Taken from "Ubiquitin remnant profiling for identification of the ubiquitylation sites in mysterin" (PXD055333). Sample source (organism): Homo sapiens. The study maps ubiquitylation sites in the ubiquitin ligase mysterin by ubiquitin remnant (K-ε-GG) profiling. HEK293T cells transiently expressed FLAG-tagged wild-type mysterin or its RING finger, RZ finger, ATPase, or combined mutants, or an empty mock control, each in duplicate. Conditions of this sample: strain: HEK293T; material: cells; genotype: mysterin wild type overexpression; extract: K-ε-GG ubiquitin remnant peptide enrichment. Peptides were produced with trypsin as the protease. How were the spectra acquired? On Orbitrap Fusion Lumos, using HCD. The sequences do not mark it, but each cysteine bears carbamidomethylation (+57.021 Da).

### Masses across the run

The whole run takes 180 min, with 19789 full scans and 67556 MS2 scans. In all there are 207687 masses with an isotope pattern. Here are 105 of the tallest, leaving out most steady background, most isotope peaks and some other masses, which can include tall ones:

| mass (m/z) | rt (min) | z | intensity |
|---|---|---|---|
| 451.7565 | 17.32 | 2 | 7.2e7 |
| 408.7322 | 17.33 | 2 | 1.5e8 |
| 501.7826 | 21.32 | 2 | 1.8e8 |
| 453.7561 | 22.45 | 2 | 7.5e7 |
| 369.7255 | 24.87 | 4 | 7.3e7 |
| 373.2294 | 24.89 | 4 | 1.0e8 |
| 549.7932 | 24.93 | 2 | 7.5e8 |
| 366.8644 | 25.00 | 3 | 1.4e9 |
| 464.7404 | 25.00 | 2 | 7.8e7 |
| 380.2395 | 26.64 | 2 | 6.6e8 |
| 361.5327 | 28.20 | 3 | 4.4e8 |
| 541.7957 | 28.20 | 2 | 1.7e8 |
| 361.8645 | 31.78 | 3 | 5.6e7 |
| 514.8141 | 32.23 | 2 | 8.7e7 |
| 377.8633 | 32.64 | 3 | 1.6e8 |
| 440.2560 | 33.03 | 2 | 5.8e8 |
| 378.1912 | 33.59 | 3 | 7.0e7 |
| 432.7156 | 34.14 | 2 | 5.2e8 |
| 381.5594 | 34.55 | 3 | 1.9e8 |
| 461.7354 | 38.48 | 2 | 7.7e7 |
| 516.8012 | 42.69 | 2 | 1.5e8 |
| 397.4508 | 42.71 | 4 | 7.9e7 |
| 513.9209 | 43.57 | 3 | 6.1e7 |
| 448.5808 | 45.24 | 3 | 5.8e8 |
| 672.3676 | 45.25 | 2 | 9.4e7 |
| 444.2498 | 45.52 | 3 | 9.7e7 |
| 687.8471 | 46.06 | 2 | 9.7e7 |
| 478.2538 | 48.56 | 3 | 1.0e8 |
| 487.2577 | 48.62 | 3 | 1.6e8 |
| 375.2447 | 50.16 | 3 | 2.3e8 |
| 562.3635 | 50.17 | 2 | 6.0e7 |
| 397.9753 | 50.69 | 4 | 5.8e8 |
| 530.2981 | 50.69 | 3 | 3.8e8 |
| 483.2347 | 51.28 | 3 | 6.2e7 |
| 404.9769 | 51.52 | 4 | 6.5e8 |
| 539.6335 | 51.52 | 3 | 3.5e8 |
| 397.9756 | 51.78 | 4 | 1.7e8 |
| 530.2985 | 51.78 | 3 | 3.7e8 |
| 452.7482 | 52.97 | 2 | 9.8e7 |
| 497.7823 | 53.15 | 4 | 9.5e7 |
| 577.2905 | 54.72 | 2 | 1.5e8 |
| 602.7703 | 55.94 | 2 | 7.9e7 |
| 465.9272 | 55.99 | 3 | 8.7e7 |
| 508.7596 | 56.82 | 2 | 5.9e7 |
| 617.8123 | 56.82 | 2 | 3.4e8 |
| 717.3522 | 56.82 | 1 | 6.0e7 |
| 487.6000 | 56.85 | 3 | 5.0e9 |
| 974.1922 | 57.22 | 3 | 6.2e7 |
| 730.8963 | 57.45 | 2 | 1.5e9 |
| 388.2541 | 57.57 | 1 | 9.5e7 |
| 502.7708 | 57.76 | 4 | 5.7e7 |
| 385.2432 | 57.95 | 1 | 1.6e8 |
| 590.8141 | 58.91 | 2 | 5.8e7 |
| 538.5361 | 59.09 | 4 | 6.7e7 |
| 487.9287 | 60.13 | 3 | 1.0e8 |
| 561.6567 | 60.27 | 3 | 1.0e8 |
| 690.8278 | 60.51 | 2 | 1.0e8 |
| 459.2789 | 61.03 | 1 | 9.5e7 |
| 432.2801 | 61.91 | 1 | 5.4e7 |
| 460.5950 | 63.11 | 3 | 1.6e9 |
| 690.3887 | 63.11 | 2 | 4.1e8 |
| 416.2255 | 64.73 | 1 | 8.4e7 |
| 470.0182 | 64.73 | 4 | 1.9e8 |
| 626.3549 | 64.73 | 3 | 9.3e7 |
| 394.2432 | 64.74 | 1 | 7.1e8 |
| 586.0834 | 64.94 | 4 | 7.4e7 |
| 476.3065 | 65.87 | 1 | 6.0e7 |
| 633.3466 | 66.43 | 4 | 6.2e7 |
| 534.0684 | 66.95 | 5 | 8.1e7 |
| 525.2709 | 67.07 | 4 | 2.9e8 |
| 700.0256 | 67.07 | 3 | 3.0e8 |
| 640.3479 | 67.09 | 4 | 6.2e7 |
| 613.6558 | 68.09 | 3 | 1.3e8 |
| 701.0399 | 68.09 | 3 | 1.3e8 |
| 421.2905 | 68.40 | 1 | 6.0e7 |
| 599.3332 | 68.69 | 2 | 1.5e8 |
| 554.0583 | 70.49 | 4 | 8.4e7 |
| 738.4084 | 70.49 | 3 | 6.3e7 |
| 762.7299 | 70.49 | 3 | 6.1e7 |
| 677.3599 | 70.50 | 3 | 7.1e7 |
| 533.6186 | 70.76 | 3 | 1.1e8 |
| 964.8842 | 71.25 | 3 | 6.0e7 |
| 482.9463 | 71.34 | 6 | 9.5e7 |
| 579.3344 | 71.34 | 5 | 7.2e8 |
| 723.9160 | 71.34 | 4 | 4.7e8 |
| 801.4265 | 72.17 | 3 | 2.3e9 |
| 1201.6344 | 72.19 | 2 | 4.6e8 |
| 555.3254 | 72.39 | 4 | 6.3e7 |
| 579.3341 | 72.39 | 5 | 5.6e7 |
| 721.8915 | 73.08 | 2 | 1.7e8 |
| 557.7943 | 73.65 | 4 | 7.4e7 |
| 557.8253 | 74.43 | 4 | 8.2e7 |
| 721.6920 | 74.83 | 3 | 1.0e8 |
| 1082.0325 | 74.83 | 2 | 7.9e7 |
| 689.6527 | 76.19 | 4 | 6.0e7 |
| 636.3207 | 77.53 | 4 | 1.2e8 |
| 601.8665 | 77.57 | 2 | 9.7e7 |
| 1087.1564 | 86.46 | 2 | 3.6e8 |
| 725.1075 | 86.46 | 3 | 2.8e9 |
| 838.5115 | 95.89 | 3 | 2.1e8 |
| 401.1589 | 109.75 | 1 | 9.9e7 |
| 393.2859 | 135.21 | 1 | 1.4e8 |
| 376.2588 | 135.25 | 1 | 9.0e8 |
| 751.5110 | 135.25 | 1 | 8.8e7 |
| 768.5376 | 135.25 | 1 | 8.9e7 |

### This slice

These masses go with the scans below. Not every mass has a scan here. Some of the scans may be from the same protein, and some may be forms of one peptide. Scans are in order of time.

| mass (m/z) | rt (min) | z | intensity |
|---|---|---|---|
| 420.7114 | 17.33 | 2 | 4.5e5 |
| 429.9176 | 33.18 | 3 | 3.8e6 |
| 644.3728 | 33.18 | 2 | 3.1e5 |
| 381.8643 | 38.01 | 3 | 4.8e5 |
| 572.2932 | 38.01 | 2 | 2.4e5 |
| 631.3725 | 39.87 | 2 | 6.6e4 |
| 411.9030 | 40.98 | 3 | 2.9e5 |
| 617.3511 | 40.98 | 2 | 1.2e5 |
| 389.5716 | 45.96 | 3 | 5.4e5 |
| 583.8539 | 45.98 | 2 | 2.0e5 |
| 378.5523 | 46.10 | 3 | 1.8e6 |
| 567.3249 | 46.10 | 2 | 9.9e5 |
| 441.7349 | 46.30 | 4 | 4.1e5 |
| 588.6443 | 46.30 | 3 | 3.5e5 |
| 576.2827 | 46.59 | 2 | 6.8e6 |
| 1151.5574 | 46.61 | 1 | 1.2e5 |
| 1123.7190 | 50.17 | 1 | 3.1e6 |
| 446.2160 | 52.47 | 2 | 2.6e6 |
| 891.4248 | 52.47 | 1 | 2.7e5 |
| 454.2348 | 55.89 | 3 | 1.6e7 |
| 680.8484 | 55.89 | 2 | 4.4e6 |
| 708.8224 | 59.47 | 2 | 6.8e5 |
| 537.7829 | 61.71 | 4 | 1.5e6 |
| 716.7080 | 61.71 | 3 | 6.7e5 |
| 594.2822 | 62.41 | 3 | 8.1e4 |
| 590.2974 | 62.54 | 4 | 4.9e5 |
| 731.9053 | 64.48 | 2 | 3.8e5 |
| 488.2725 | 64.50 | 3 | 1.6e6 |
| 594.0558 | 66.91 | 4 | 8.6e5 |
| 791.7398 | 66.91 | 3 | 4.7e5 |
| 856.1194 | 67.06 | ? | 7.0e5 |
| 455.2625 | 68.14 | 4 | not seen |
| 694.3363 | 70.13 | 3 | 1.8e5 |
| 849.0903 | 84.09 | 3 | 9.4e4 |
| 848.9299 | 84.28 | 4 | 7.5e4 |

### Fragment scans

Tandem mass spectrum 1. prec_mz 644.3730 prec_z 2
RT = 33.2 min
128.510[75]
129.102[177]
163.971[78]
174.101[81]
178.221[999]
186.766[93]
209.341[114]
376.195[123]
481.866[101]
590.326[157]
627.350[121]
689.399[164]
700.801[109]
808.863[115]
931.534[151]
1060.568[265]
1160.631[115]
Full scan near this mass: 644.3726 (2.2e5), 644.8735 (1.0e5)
Best hit: KVEK[GG]VTISNR
Assignment confidence: confident
Runners-up: none found
Protein: Heat shock protein HSP 90-beta (HSP90AB1, P08238) (or a close relative)
What each peak is:
376.195 → y3
590.326 → y5
689.399 → y6
931.534 → y7
1060.568 → y8

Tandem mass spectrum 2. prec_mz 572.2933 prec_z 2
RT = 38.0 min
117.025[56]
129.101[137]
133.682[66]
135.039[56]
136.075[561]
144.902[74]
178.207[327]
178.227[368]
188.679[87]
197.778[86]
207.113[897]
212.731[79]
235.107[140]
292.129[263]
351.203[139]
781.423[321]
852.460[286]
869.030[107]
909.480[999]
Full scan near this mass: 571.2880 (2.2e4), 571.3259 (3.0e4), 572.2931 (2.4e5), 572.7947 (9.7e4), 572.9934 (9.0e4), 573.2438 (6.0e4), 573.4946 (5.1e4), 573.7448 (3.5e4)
Best hit: AYGASK[GG]TFGK
Assignment confidence: fairly confident
Runners-up: none found
Protein: Replication protein A 70 kDa DNA-binding subunit (RPA1, P27694)
What each peak is:
351.203 → y3
781.423 → y6
852.460 → y7
909.480 → y8
235.107 → b2
292.129 → b3
129.101 → y1-H2O
207.113 → a2
136.075 → Y immonium

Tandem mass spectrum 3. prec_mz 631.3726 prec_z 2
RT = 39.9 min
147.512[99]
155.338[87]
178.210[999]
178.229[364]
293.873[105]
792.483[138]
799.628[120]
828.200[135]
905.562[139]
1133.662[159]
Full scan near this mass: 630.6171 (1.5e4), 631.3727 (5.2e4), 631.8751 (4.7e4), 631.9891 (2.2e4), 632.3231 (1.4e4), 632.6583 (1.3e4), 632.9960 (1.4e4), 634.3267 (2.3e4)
Best hit: KNNIK[GG]LYVR
Assignment confidence: leaning
Runners-up: K[GG]NNIKLYVR (doubtful)
Protein: Heat shock protein HSP 90-beta (HSP90AB1, P08238) (or a close relative)
What each peak is under the best match:
792.483 → y5
905.562 → y6
1133.662 → y8

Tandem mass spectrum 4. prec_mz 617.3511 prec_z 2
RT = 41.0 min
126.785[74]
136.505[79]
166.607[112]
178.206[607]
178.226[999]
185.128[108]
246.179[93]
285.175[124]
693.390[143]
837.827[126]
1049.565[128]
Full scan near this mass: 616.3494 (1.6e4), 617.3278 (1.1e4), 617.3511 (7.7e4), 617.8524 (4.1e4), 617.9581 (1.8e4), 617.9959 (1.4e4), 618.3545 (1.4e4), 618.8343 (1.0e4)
Best hit: IANK[GG]QFTAVK
Assignment confidence: fairly confident
Runners-up: none found
Protein: Replication protein A 70 kDa DNA-binding subunit (RPA1, P27694)
What each peak is:
246.179 → y2
693.390 → y6
1049.565 → y8
185.128 → b2

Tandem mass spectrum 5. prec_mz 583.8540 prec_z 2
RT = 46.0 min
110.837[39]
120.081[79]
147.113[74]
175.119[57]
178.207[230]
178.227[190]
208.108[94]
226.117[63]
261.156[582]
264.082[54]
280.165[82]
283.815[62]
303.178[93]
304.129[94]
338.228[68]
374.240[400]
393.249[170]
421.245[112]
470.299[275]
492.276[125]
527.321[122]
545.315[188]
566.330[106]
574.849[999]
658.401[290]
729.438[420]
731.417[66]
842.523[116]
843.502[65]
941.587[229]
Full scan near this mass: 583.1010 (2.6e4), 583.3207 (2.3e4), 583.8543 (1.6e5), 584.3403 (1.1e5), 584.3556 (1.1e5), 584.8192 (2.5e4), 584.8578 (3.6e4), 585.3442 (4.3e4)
Best hit: QPVLAIK[GG]GAR
Assignment confidence: confident
Runners-up: none found
Protein: Replication protein A 70 kDa DNA-binding subunit (RPA1, P27694)
What each peak is:
175.119 → y1
303.178 → y3
545.315 → y4
658.401 → y5
729.438 → y6
842.523 → y7
941.587 → y8
226.117 → b2
208.108 → b2-H2O
421.245 → b4-NH3
492.276 → b5-NH3
574.849 → precursor-H2O²⁺

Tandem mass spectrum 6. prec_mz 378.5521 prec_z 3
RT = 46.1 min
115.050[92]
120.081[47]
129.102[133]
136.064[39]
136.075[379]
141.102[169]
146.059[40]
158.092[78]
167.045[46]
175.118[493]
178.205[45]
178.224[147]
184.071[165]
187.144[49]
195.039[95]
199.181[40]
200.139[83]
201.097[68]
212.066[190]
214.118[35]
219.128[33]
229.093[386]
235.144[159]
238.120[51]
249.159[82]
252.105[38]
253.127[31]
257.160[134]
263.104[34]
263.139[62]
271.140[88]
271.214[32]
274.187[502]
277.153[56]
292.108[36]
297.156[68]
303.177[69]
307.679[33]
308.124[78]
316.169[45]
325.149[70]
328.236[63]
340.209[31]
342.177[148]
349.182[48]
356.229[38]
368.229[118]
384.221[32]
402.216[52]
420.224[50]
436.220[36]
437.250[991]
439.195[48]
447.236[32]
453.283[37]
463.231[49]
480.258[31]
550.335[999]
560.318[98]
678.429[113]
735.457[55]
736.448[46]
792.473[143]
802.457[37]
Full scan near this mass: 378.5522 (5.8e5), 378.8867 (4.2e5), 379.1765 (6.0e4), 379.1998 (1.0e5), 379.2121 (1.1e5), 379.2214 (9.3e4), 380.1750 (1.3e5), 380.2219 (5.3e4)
Best hit: NNIK[GG]LYVR
Assignment confidence: confident
Runners-up: none found
Protein: Heat shock protein HSP 90-beta (HSP90AB1, P08238) (or a close relative)
What each peak is:
175.118 → y1
274.187 → y2
437.250 → y3
219.128 → y3²⁺
550.335 → y4
792.473 → y5
453.283 → y6²⁺
229.093 → b2
342.177 → b3
158.092 → y1-NH3
257.160 → y2-NH3
420.224 → y3-NH3
212.066 → b2-NH3
325.149 → b3-NH3
201.097 → a2
235.144 → int. YV-CO
249.159 → int. LY-CO
263.139 → int. YV
277.153 → int. LY
328.236 → int. IK[GG]-CO
356.229 → int. IK[GG]
136.075 → Y immonium

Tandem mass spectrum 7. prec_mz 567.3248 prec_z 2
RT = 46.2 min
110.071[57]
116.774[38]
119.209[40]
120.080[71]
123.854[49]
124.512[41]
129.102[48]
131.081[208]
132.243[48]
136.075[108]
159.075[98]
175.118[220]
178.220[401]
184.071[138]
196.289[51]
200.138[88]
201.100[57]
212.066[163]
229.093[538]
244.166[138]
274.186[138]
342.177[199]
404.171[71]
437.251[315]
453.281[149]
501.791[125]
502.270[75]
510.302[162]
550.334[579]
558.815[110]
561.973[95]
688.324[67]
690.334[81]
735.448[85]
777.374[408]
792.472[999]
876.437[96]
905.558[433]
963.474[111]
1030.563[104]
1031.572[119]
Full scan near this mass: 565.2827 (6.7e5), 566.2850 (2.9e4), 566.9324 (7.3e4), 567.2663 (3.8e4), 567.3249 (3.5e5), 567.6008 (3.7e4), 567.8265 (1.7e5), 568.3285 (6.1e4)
Same neutral mass as scan 6, at another charge and at about the same time. Shared peaks include scan 6's b2, b3, y1, y2, y3, y4, y5 and y6²⁺.
Best hit: NNIK[GG]LYVR
Assignment confidence: confident
Runners-up: none found
Protein: Heat shock protein HSP 90-beta (HSP90AB1, P08238) (or a close relative)
What each peak is:
175.118 → y1
274.186 → y2
437.251 → y3
550.334 → y4
792.472 → y5
905.558 → y6
453.281 → y6²⁺
510.302 → y7²⁺
229.093 → b2
342.177 → b3
501.791 → y7-NH3²⁺
212.066 → b2-NH3
201.100 → a2
558.815 → precursor-NH3²⁺
136.075 → Y immonium

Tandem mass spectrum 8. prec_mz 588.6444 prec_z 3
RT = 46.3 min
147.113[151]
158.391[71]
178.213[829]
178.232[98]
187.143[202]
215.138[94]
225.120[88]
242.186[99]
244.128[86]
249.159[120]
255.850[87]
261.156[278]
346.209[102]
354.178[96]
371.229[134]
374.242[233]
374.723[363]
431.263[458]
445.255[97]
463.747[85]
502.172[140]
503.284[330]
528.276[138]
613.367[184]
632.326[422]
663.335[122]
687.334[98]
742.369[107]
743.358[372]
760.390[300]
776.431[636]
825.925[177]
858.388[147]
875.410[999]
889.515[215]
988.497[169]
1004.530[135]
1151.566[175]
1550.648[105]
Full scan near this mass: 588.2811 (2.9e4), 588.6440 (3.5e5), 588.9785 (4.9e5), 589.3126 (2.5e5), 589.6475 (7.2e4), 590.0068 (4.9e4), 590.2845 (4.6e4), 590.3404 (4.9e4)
Best hit: IKEK[GG]YIDQEELNK
Assignment confidence: confident
Runners-up: none found
Protein: Heat shock protein HSP 90-beta (HSP90AB1, P08238) (or a close relative)
What each peak is:
147.113 → y1
261.156 → y2
374.242 → y3
503.284 → y4
632.326 → y5
760.390 → y6
875.410 → y7
988.497 → y8
1151.566 → y9
825.925 → y12²⁺
242.186 → b2
371.229 → b3
613.367 → b4
776.431 → b5
889.515 → b6
244.128 → y2-NH3
742.369 → y6-H2O
743.358 → y6-NH3
858.388 → y7-NH3
687.334 → b10-NH3²⁺

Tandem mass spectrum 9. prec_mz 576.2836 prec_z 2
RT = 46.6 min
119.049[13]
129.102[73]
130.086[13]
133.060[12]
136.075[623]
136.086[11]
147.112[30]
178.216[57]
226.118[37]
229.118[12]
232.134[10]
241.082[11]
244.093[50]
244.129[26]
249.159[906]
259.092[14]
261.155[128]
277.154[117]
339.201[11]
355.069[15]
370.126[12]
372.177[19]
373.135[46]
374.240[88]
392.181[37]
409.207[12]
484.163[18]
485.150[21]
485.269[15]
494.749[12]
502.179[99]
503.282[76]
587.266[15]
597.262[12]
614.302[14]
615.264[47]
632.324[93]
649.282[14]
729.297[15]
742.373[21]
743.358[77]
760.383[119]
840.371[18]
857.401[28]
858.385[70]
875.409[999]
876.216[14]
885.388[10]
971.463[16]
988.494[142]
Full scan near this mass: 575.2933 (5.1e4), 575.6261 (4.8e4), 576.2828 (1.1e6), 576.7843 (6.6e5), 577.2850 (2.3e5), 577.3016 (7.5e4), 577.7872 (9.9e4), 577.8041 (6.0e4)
Relative to scan 8, the neutral mass is about 612.36 Da lighter. Recurring here: that scan's y1, y2, y3, y4, y5, y6, y7 and y8. Shifted by that mass: that scan's b6 to 277.154 (b2 here).
Best hit: YIDQEELNK
Assignment confidence: confident
Runners-up: none found
Protein: Heat shock protein HSP 90-beta (HSP90AB1, P08238) (or a close relative)
What each peak is:
147.112 → y1
261.155 → y2
374.240 → y3
503.282 → y4
632.324 → y5
760.383 → y6
875.409 → y7
988.494 → y8
494.749 → y8²⁺
277.154 → b2
392.181 → b3
649.282 → b5
129.102 → y1-H2O
130.086 → y1-NH3
244.129 → y2-NH3
485.269 → y4-H2O
742.373 → y6-H2O
743.358 → y6-NH3
857.401 → y7-H2O
858.385 → y7-NH3
971.463 → y8-NH3
249.159 → a2
229.118 → int. ID
241.082 → int. EE-H2O
244.093 → int. DQ
259.092 → int. EE
372.177 → int. EEL
373.135 → int. DQE
502.179 → int. DQEE
136.075 → Y immonium

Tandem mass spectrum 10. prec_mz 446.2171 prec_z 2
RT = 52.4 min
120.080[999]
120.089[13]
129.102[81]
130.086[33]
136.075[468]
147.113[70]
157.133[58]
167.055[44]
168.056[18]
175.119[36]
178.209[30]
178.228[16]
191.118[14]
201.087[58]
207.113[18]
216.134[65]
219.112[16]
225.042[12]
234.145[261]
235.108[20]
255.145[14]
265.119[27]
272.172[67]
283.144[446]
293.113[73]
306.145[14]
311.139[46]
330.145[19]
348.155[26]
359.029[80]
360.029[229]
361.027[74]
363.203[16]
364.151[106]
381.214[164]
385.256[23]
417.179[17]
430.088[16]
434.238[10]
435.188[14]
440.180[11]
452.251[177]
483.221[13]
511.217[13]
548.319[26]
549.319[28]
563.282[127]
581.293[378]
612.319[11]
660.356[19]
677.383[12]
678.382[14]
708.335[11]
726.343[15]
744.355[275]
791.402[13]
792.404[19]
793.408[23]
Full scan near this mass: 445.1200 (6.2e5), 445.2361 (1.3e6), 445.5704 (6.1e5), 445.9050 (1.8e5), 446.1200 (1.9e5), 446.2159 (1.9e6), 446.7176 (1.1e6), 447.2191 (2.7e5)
Best hit: FYEAFSK
Assignment confidence: confident
Runners-up: none found
Protein: Heat shock protein HSP 90-beta (HSP90AB1, P08238)
What each peak is:
147.113 → y1
234.145 → y2
381.214 → y3
452.251 → y4
581.293 → y5
744.355 → y6
311.139 → b2
440.180 → b3
511.217 → b4
129.102 → y1-H2O
130.086 → y1-NH3
216.134 → y2-H2O
363.203 → y3-H2O
434.238 → y4-H2O
563.282 → y5-H2O
726.343 → y6-H2O
283.144 → a2
483.221 → a4
191.118 → int. AF-CO
201.087 → int. EA
207.113 → int. FS-CO
219.112 → int. AF
235.108 → int. FS
265.119 → int. YE-CO
293.113 → int. YE
306.145 → int. AFS
330.145 → int. EAF-H2O
348.155 → int. EAF
364.151 → int. YEA
435.188 → int. EAFS
120.080 → F immonium
136.075 → Y immonium

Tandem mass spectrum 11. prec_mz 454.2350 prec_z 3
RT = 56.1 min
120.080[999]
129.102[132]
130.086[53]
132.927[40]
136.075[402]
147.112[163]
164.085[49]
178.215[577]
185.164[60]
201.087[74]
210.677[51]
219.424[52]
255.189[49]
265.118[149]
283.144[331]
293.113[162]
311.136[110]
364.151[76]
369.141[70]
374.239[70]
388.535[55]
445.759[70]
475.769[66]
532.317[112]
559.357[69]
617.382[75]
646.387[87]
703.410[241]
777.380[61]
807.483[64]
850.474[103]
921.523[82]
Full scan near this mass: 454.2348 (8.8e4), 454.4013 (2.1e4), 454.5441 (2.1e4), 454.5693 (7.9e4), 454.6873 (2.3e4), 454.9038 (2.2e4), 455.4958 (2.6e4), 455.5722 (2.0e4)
Compared with scan 10, this peptide measures about 469.26 Da heavier. The peaks in common include scan 10's b2 and y1. Shifted by that mass: that scan's y2 to 703.410 (y5 here), y3 to 850.474 (y6 here), y4 to 921.523 (y7 here).
Best hit: FYEAFSK[GG]NLK
Assignment confidence: confident
Runners-up: none found
Protein: Heat shock protein HSP 90-beta (HSP90AB1, P08238)
What each peak is:
147.112 → y1
374.239 → y3
703.410 → y5
850.474 → y6
921.523 → y7
311.136 → b2
129.102 → y1-H2O
130.086 → y1-NH3
283.144 → a2
201.087 → int. EA
265.118 → int. YE-CO
293.113 → int. YE
364.151 → int. YEA
120.080 → F immonium
136.075 → Y immonium

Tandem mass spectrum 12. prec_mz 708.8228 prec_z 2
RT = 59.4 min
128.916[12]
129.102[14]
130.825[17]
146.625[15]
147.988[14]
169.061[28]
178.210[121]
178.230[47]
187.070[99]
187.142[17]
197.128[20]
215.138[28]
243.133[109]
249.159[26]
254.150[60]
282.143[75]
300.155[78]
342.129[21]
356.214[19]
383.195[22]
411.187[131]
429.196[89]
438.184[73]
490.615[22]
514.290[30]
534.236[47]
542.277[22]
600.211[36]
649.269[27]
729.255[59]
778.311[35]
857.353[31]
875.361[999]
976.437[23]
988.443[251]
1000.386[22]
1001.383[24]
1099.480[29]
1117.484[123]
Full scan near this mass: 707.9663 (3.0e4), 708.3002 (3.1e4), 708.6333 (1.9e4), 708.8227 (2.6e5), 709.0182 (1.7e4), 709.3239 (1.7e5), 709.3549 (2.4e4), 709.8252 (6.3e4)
Best hit: EGLELPEDEEEK
Assignment confidence: confident
Runners-up: none found
Protein: Heat shock protein HSP 90-beta (HSP90AB1, P08238) (or a close relative)
What each peak is:
534.236 → y4
649.269 → y5
778.311 → y6
875.361 → y7
438.184 → y7²⁺
988.443 → y8
1117.484 → y9
187.070 → b2
300.155 → b3
429.196 → b4
542.277 → b5
129.102 → y1-H2O
857.353 → y7-H2O
1099.480 → y9-H2O
169.061 → b2-H2O
282.143 → b3-H2O
411.187 → b4-H2O
215.138 → int. LE-CO
243.133 → int. LE
342.129 → int. PED
356.214 → int. LEL
600.211 → int. PEDEE
729.255 → int. PEDEEE

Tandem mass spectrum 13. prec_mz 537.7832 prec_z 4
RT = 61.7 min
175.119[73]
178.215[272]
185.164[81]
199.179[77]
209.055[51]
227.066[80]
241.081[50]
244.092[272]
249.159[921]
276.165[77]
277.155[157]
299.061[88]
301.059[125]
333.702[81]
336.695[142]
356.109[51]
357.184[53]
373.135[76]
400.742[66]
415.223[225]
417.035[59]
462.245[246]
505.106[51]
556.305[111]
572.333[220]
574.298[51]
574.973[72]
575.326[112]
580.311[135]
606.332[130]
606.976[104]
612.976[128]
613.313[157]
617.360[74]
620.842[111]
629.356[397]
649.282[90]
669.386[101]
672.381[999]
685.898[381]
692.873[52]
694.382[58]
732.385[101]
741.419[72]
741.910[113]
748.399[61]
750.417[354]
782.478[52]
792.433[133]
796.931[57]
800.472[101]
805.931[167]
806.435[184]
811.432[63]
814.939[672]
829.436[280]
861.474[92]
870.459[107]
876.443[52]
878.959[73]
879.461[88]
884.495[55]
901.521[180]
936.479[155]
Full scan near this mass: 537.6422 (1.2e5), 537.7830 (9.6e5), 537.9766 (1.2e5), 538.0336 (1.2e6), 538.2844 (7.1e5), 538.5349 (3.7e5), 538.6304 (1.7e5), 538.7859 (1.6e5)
Best hit: YIDQEELNK[GG]TKPIWTR
Assignment confidence: confident
Runners-up: none found
Protein: Heat shock protein HSP 90-beta (HSP90AB1, P08238) (or a close relative)
What each peak is:
175.119 → y1
276.165 → y2
462.245 → y3
575.326 → y4
672.381 → y5
336.695 → y5²⁺
800.472 → y6
400.742 → y6²⁺
901.521 → y7
572.333 → y8²⁺
629.356 → y9²⁺
685.898 → y10²⁺
750.417 → y11²⁺
814.939 → y12²⁺
878.959 → y13²⁺
936.479 → y14²⁺
277.155 → b2
649.282 → b5
884.495 → y7-NH3
620.842 → y9-NH3²⁺
741.419 → y11-H2O²⁺
741.910 → y11-NH3²⁺
805.931 → y12-H2O²⁺
806.435 → y12-NH3²⁺
870.459 → y13-NH3²⁺
249.159 → a2
244.092 → int. DQ
373.135 → int. DQE
879.461 → y13²⁺ M+1

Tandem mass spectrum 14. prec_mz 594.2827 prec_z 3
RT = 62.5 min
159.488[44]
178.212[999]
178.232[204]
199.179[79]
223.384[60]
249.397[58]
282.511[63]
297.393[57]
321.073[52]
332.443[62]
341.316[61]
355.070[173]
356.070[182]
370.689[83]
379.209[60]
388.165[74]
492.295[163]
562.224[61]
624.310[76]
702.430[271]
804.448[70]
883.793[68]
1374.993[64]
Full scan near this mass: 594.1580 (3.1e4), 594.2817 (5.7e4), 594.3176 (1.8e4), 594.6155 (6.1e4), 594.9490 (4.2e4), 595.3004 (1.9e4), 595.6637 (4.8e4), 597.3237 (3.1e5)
Best hit: CNICK[GG]ECPIIGFR
Assignment confidence: fairly confident
Runners-up: none found
Protein: Dystrophin (DMD, P11532)
What each peak is:
379.209 → y3
492.295 → y4
702.430 → y6
388.165 → b3

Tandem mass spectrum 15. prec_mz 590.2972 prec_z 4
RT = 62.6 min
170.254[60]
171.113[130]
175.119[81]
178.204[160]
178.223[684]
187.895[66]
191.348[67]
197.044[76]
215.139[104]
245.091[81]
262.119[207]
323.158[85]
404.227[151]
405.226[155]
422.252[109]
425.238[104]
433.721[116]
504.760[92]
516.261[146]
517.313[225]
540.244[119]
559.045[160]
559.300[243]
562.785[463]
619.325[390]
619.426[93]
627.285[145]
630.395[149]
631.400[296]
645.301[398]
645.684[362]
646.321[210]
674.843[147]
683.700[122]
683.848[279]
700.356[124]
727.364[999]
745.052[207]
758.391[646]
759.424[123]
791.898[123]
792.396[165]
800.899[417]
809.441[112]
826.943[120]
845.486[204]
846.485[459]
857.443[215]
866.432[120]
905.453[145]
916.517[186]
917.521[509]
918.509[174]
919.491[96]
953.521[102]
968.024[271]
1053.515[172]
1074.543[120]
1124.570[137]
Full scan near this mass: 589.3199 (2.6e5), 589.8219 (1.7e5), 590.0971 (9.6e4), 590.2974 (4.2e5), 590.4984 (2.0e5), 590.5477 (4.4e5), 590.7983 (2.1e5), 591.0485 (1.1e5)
Best hit: K[GG]CLELFSELAEDKENYKK
Assignment confidence: confident
Runners-up: none found
Protein: Heat shock protein HSP 90-beta (HSP90AB1, P08238)
What each peak is:
809.441 → y6
405.226 → y6²⁺
1053.515 → y8
1124.570 → y9
562.785 → y9²⁺
619.325 → y10²⁺
683.848 → y11²⁺
727.364 → y12²⁺
800.899 → y13²⁺
857.443 → y14²⁺
516.261 → b3
645.301 → b4
323.158 → b4²⁺
758.391 → b5
905.453 → b6
674.843 → y11-H2O²⁺
791.898 → y13-H2O²⁺
792.396 → y13-NH3²⁺
627.285 → b4-H2O

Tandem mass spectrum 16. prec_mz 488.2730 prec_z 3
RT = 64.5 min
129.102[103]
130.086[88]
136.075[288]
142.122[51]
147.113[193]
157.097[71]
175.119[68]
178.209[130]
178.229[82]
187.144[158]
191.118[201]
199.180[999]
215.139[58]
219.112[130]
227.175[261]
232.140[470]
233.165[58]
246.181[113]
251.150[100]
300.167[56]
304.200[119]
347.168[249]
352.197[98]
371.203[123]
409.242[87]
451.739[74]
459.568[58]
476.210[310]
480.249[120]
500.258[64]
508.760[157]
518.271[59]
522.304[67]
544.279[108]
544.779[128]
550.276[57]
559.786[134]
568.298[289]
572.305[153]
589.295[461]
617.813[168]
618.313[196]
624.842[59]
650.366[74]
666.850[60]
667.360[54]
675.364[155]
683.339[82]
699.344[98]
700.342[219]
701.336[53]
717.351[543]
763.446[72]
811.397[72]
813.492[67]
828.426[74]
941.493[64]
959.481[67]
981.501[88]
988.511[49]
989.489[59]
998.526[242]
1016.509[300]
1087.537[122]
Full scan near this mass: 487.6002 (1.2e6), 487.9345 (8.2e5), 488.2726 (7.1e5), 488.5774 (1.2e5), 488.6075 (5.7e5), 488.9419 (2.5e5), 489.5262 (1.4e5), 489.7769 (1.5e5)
Best hit: LTLHGLQQYYVK
Assignment confidence: confident
Runners-up: none found
Protein: Spliceosome RNA helicase DDX39B (DDX39B, Q13838) (or a close relative)
What each peak is:
147.113 → y1
246.181 → y2
409.242 → y3
572.305 → y4
828.426 → y6
998.526 → y8
568.298 → y9²⁺
624.842 → y10²⁺
675.364 → y11²⁺
215.139 → b2
522.304 → b5
763.446 → b7
129.102 → y1-H2O
130.086 → y1-NH3
683.339 → y5-NH3
811.397 → y6-NH3
981.501 → y8-NH3
559.786 → y9-NH3²⁺
666.850 → y11-NH3²⁺
187.144 → a2
352.197 → int. TLH
136.075 → Y immonium

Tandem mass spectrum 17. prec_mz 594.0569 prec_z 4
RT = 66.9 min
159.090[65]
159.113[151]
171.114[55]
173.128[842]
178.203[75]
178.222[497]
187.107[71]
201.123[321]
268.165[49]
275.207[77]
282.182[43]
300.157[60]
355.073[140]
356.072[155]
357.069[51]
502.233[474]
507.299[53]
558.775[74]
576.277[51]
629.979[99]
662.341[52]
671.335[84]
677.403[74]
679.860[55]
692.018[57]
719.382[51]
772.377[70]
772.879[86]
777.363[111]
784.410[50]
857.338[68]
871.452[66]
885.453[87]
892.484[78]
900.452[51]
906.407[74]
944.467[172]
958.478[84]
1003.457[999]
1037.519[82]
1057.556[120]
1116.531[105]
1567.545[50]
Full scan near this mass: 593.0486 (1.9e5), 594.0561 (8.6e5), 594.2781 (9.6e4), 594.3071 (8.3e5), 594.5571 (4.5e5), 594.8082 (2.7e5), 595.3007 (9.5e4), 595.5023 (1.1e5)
Best hit: SLVSVTK[GG]EGLELPEDEEEKK
Assignment confidence: confident
Runners-up: none found
Protein: Heat shock protein HSP 90-beta (HSP90AB1, P08238) (or a close relative)
What each peak is:
275.207 → y2
662.341 → y5
777.363 → y6
906.407 → y7
1003.457 → y8
502.233 → y8²⁺
1116.531 → y9
558.775 → y9²⁺
772.879 → y13²⁺
944.467 → y15²⁺
629.979 → y15³⁺
1037.519 → y17²⁺
692.018 → y17³⁺
201.123 → b2
671.335 → y11-NH3²⁺
282.182 → b3-H2O
173.128 → a2
159.113 → int. VS-CO
171.114 → int. GL
187.107 → int. VS
300.157 → int. EGL

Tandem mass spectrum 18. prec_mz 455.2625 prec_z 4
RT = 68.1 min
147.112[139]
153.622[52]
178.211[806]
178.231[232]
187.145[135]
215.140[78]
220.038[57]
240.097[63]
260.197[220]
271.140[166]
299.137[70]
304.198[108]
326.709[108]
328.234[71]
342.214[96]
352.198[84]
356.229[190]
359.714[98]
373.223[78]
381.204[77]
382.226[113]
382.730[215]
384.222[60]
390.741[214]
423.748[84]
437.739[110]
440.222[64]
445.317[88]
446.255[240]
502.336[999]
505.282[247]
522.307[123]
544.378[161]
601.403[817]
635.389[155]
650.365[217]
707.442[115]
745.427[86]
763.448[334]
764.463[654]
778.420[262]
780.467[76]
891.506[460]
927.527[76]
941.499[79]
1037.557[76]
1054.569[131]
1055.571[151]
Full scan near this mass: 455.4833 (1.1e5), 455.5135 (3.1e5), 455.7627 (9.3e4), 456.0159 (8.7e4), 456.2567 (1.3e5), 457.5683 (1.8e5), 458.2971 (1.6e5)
Against scan 16, the neutral mass is about 355.22 Da heavier. Recurring here: scan 16's b2, b5, b7 and y1. Moved by the same mass: that scan's y2 to 601.403 (y4 here), y3 to 764.463 (y5 here), y4 to 927.527 (y6 here).
Best hit: LTLHGLQQYYVK[GG]LK
Assignment confidence: confident
Runners-up: none found
Protein: Spliceosome RNA helicase DDX39B (DDX39B, Q13838) (or a close relative)
What each peak is:
147.112 → y1
260.197 → y2
502.336 → y3
601.403 → y4
764.463 → y5
382.730 → y5²⁺
927.527 → y6
1055.571 → y7
215.140 → b2
522.307 → b5
635.389 → b6
763.448 → b7
382.226 → b7²⁺
891.506 → b8
446.255 → b8²⁺
1054.569 → b9
745.427 → b7-H2O
373.223 → b7-H2O²⁺
437.739 → b8-NH3²⁺
1037.557 → b9-NH3
187.145 → a2
328.234 → int. K[GG]L-CO
342.214 → int. VK[GG]
352.198 → int. TLH
356.229 → int. K[GG]L

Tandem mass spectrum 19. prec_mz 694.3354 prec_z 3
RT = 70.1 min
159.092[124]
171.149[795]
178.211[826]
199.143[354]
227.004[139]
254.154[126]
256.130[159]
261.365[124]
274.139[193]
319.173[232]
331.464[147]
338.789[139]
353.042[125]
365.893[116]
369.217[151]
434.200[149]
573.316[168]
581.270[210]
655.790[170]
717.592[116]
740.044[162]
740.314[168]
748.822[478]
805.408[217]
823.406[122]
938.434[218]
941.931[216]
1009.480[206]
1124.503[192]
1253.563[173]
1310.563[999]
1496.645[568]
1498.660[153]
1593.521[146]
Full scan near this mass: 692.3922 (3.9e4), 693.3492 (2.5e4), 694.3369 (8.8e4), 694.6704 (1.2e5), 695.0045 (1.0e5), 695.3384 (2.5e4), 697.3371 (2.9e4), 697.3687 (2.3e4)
Best hit: VVTATLWGEDADK[GG]FDGSR
Assignment confidence: confident
Runners-up: none found
Protein: Replication protein A 70 kDa DNA-binding subunit (RPA1, P27694)
What each peak is:
319.173 → y3
434.200 → y4
581.270 → y5
823.406 → y6
938.434 → y7
1009.480 → y8
1124.503 → y9
1310.563 → y11
655.790 → y11²⁺
1496.645 → y12
748.822 → y12²⁺
941.931 → y16²⁺
199.143 → b2
740.314 → y12-NH3²⁺
171.149 → a2
256.130 → int. TAT-H2O
274.139 → int. TAT
159.092 → W immonium

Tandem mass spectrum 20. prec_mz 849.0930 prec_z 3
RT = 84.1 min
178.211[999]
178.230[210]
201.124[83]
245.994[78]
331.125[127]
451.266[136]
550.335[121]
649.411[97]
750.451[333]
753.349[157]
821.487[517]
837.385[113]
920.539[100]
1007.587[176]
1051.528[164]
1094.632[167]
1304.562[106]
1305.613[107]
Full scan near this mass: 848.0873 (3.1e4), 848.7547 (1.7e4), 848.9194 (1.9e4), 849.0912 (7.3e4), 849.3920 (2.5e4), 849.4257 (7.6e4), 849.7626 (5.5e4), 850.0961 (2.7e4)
Best hit: SENLGQGDKPDYFSSVATVVYLR
Assignment confidence: confident
Runners-up: none found
Protein: Replication protein A 70 kDa DNA-binding subunit (RPA1, P27694)
What each peak is:
451.266 → y3
550.335 → y4
750.451 → y6
821.487 → y7
1007.587 → y9
1051.528 → y19²⁺
331.125 → b3
1304.562 → b12
201.124 → int. TV

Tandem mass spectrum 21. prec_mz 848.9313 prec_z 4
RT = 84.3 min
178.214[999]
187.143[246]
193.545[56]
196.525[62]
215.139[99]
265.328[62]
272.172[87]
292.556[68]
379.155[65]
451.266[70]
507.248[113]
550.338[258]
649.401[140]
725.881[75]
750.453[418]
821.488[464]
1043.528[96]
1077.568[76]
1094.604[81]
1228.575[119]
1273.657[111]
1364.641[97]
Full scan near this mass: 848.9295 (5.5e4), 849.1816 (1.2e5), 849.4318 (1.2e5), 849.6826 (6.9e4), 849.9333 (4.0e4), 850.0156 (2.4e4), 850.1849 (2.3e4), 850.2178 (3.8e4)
Best hit: TLYEVK[GG]SENLGQGDKPDYFSSVATVVYLR
Assignment confidence: tentative
Runners-up: TLYEVKSENLGQGDK[GG]PDYFSSVATVVYLR (tentative)
Protein: Replication protein A 70 kDa DNA-binding subunit (RPA1, P27694)
What each peak is under the best match:
451.266 → y3
550.338 → y4
649.401 → y5
750.453 → y6
821.488 → y7
1094.604 → y10
215.139 → b2
507.248 → b4
1273.657 → b10-H2O
1228.575 → b21-NH3²⁺
187.143 → a2

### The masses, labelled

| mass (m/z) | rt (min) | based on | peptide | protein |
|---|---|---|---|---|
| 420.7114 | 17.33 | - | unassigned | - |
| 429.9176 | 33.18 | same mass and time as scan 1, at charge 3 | KVEK[GG]VTISNR | HSP90AB1 (or a close relative) |
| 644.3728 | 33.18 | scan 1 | KVEK[GG]VTISNR | HSP90AB1 (or a close relative) |
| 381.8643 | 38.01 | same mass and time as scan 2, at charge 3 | AYGASK[GG]TFGK | RPA1 |
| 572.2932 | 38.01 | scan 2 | AYGASK[GG]TFGK | RPA1 |
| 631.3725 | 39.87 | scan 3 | KNNIK[GG]LYVR (site uncertain) | HSP90AB1 (or a close relative) |
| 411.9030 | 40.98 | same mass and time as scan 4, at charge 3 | IANK[GG]QFTAVK | RPA1 |
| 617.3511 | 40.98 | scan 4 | IANK[GG]QFTAVK | RPA1 |
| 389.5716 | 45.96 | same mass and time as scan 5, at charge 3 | QPVLAIK[GG]GAR | RPA1 |
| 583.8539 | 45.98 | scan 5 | QPVLAIK[GG]GAR | RPA1 |
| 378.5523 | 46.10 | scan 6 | NNIK[GG]LYVR | HSP90AB1 (or a close relative) |
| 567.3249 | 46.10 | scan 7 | NNIK[GG]LYVR | HSP90AB1 (or a close relative) |
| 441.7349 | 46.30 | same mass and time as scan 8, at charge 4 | IKEK[GG]YIDQEELNK | HSP90AB1 (or a close relative) |
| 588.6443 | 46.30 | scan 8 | IKEK[GG]YIDQEELNK | HSP90AB1 (or a close relative) |
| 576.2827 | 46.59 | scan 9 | YIDQEELNK | HSP90AB1 (or a close relative) |
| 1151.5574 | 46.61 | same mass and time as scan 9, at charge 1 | YIDQEELNK | HSP90AB1 (or a close relative) |
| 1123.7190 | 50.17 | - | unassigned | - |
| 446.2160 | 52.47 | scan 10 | FYEAFSK | HSP90AB1 |
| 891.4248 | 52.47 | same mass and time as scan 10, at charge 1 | FYEAFSK | HSP90AB1 |
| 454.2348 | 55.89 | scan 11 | FYEAFSK[GG]NLK | HSP90AB1 |
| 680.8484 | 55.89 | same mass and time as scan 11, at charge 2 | FYEAFSK[GG]NLK | HSP90AB1 |
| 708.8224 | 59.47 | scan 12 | EGLELPEDEEEK | HSP90AB1 (or a close relative) |
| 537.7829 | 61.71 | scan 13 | YIDQEELNK[GG]TKPIWTR | HSP90AB1 (or a close relative) |
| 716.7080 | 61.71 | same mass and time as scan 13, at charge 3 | YIDQEELNK[GG]TKPIWTR | HSP90AB1 (or a close relative) |
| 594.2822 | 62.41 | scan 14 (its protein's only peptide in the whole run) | CNICK[GG]ECPIIGFR | DMD (rests on one peptide) |
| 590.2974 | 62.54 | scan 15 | K[GG]CLELFSELAEDKENYKK | HSP90AB1 |
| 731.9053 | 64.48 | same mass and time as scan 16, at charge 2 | LTLHGLQQYYVK | DDX39B (or a close relative) |
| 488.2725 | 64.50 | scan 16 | LTLHGLQQYYVK | DDX39B (or a close relative) |
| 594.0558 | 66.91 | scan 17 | SLVSVTK[GG]EGLELPEDEEEKK | HSP90AB1 (or a close relative) |
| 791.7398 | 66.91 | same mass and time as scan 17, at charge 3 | SLVSVTK[GG]EGLELPEDEEEKK | HSP90AB1 (or a close relative) |
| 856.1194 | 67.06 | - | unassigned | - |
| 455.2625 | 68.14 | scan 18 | LTLHGLQQYYVK[GG]LK | DDX39B (or a close relative) |
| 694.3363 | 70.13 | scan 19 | VVTATLWGEDADK[GG]FDGSR | RPA1 |
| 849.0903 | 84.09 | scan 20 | SENLGQGDKPDYFSSVATVVYLR | RPA1 |
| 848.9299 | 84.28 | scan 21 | TLYEVK[GG]SENLGQGDKPDYFSSVATVVYLR (site uncertain) | RPA1 |

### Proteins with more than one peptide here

- Scans 1, 3, 6, 7, 8, 9, 10, 11, 12, 13, 15 and 17: 11 peptides of Heat shock protein HSP 90-beta (HSP90AB1, P08238). These scans cover residues 272-291, 350-358, 411-438, 532-551 and 574-583 of its 724 residues. 8 of the peptides could also come from a close relative.
- Scans 2, 4, 5, 19, 20 and 21: 6 peptides of Replication protein A 70 kDa DNA-binding subunit (RPA1, P27694). These scans cover residues 158-167, 264-273, 355-382 and 444-472 of its 616 residues.
- Scans 16 and 18: 2 peptides of Spliceosome RNA helicase DDX39B (DDX39B, Q13838). These scans cover residues 257-270 of its 428 residues. Each could also come from a close relative.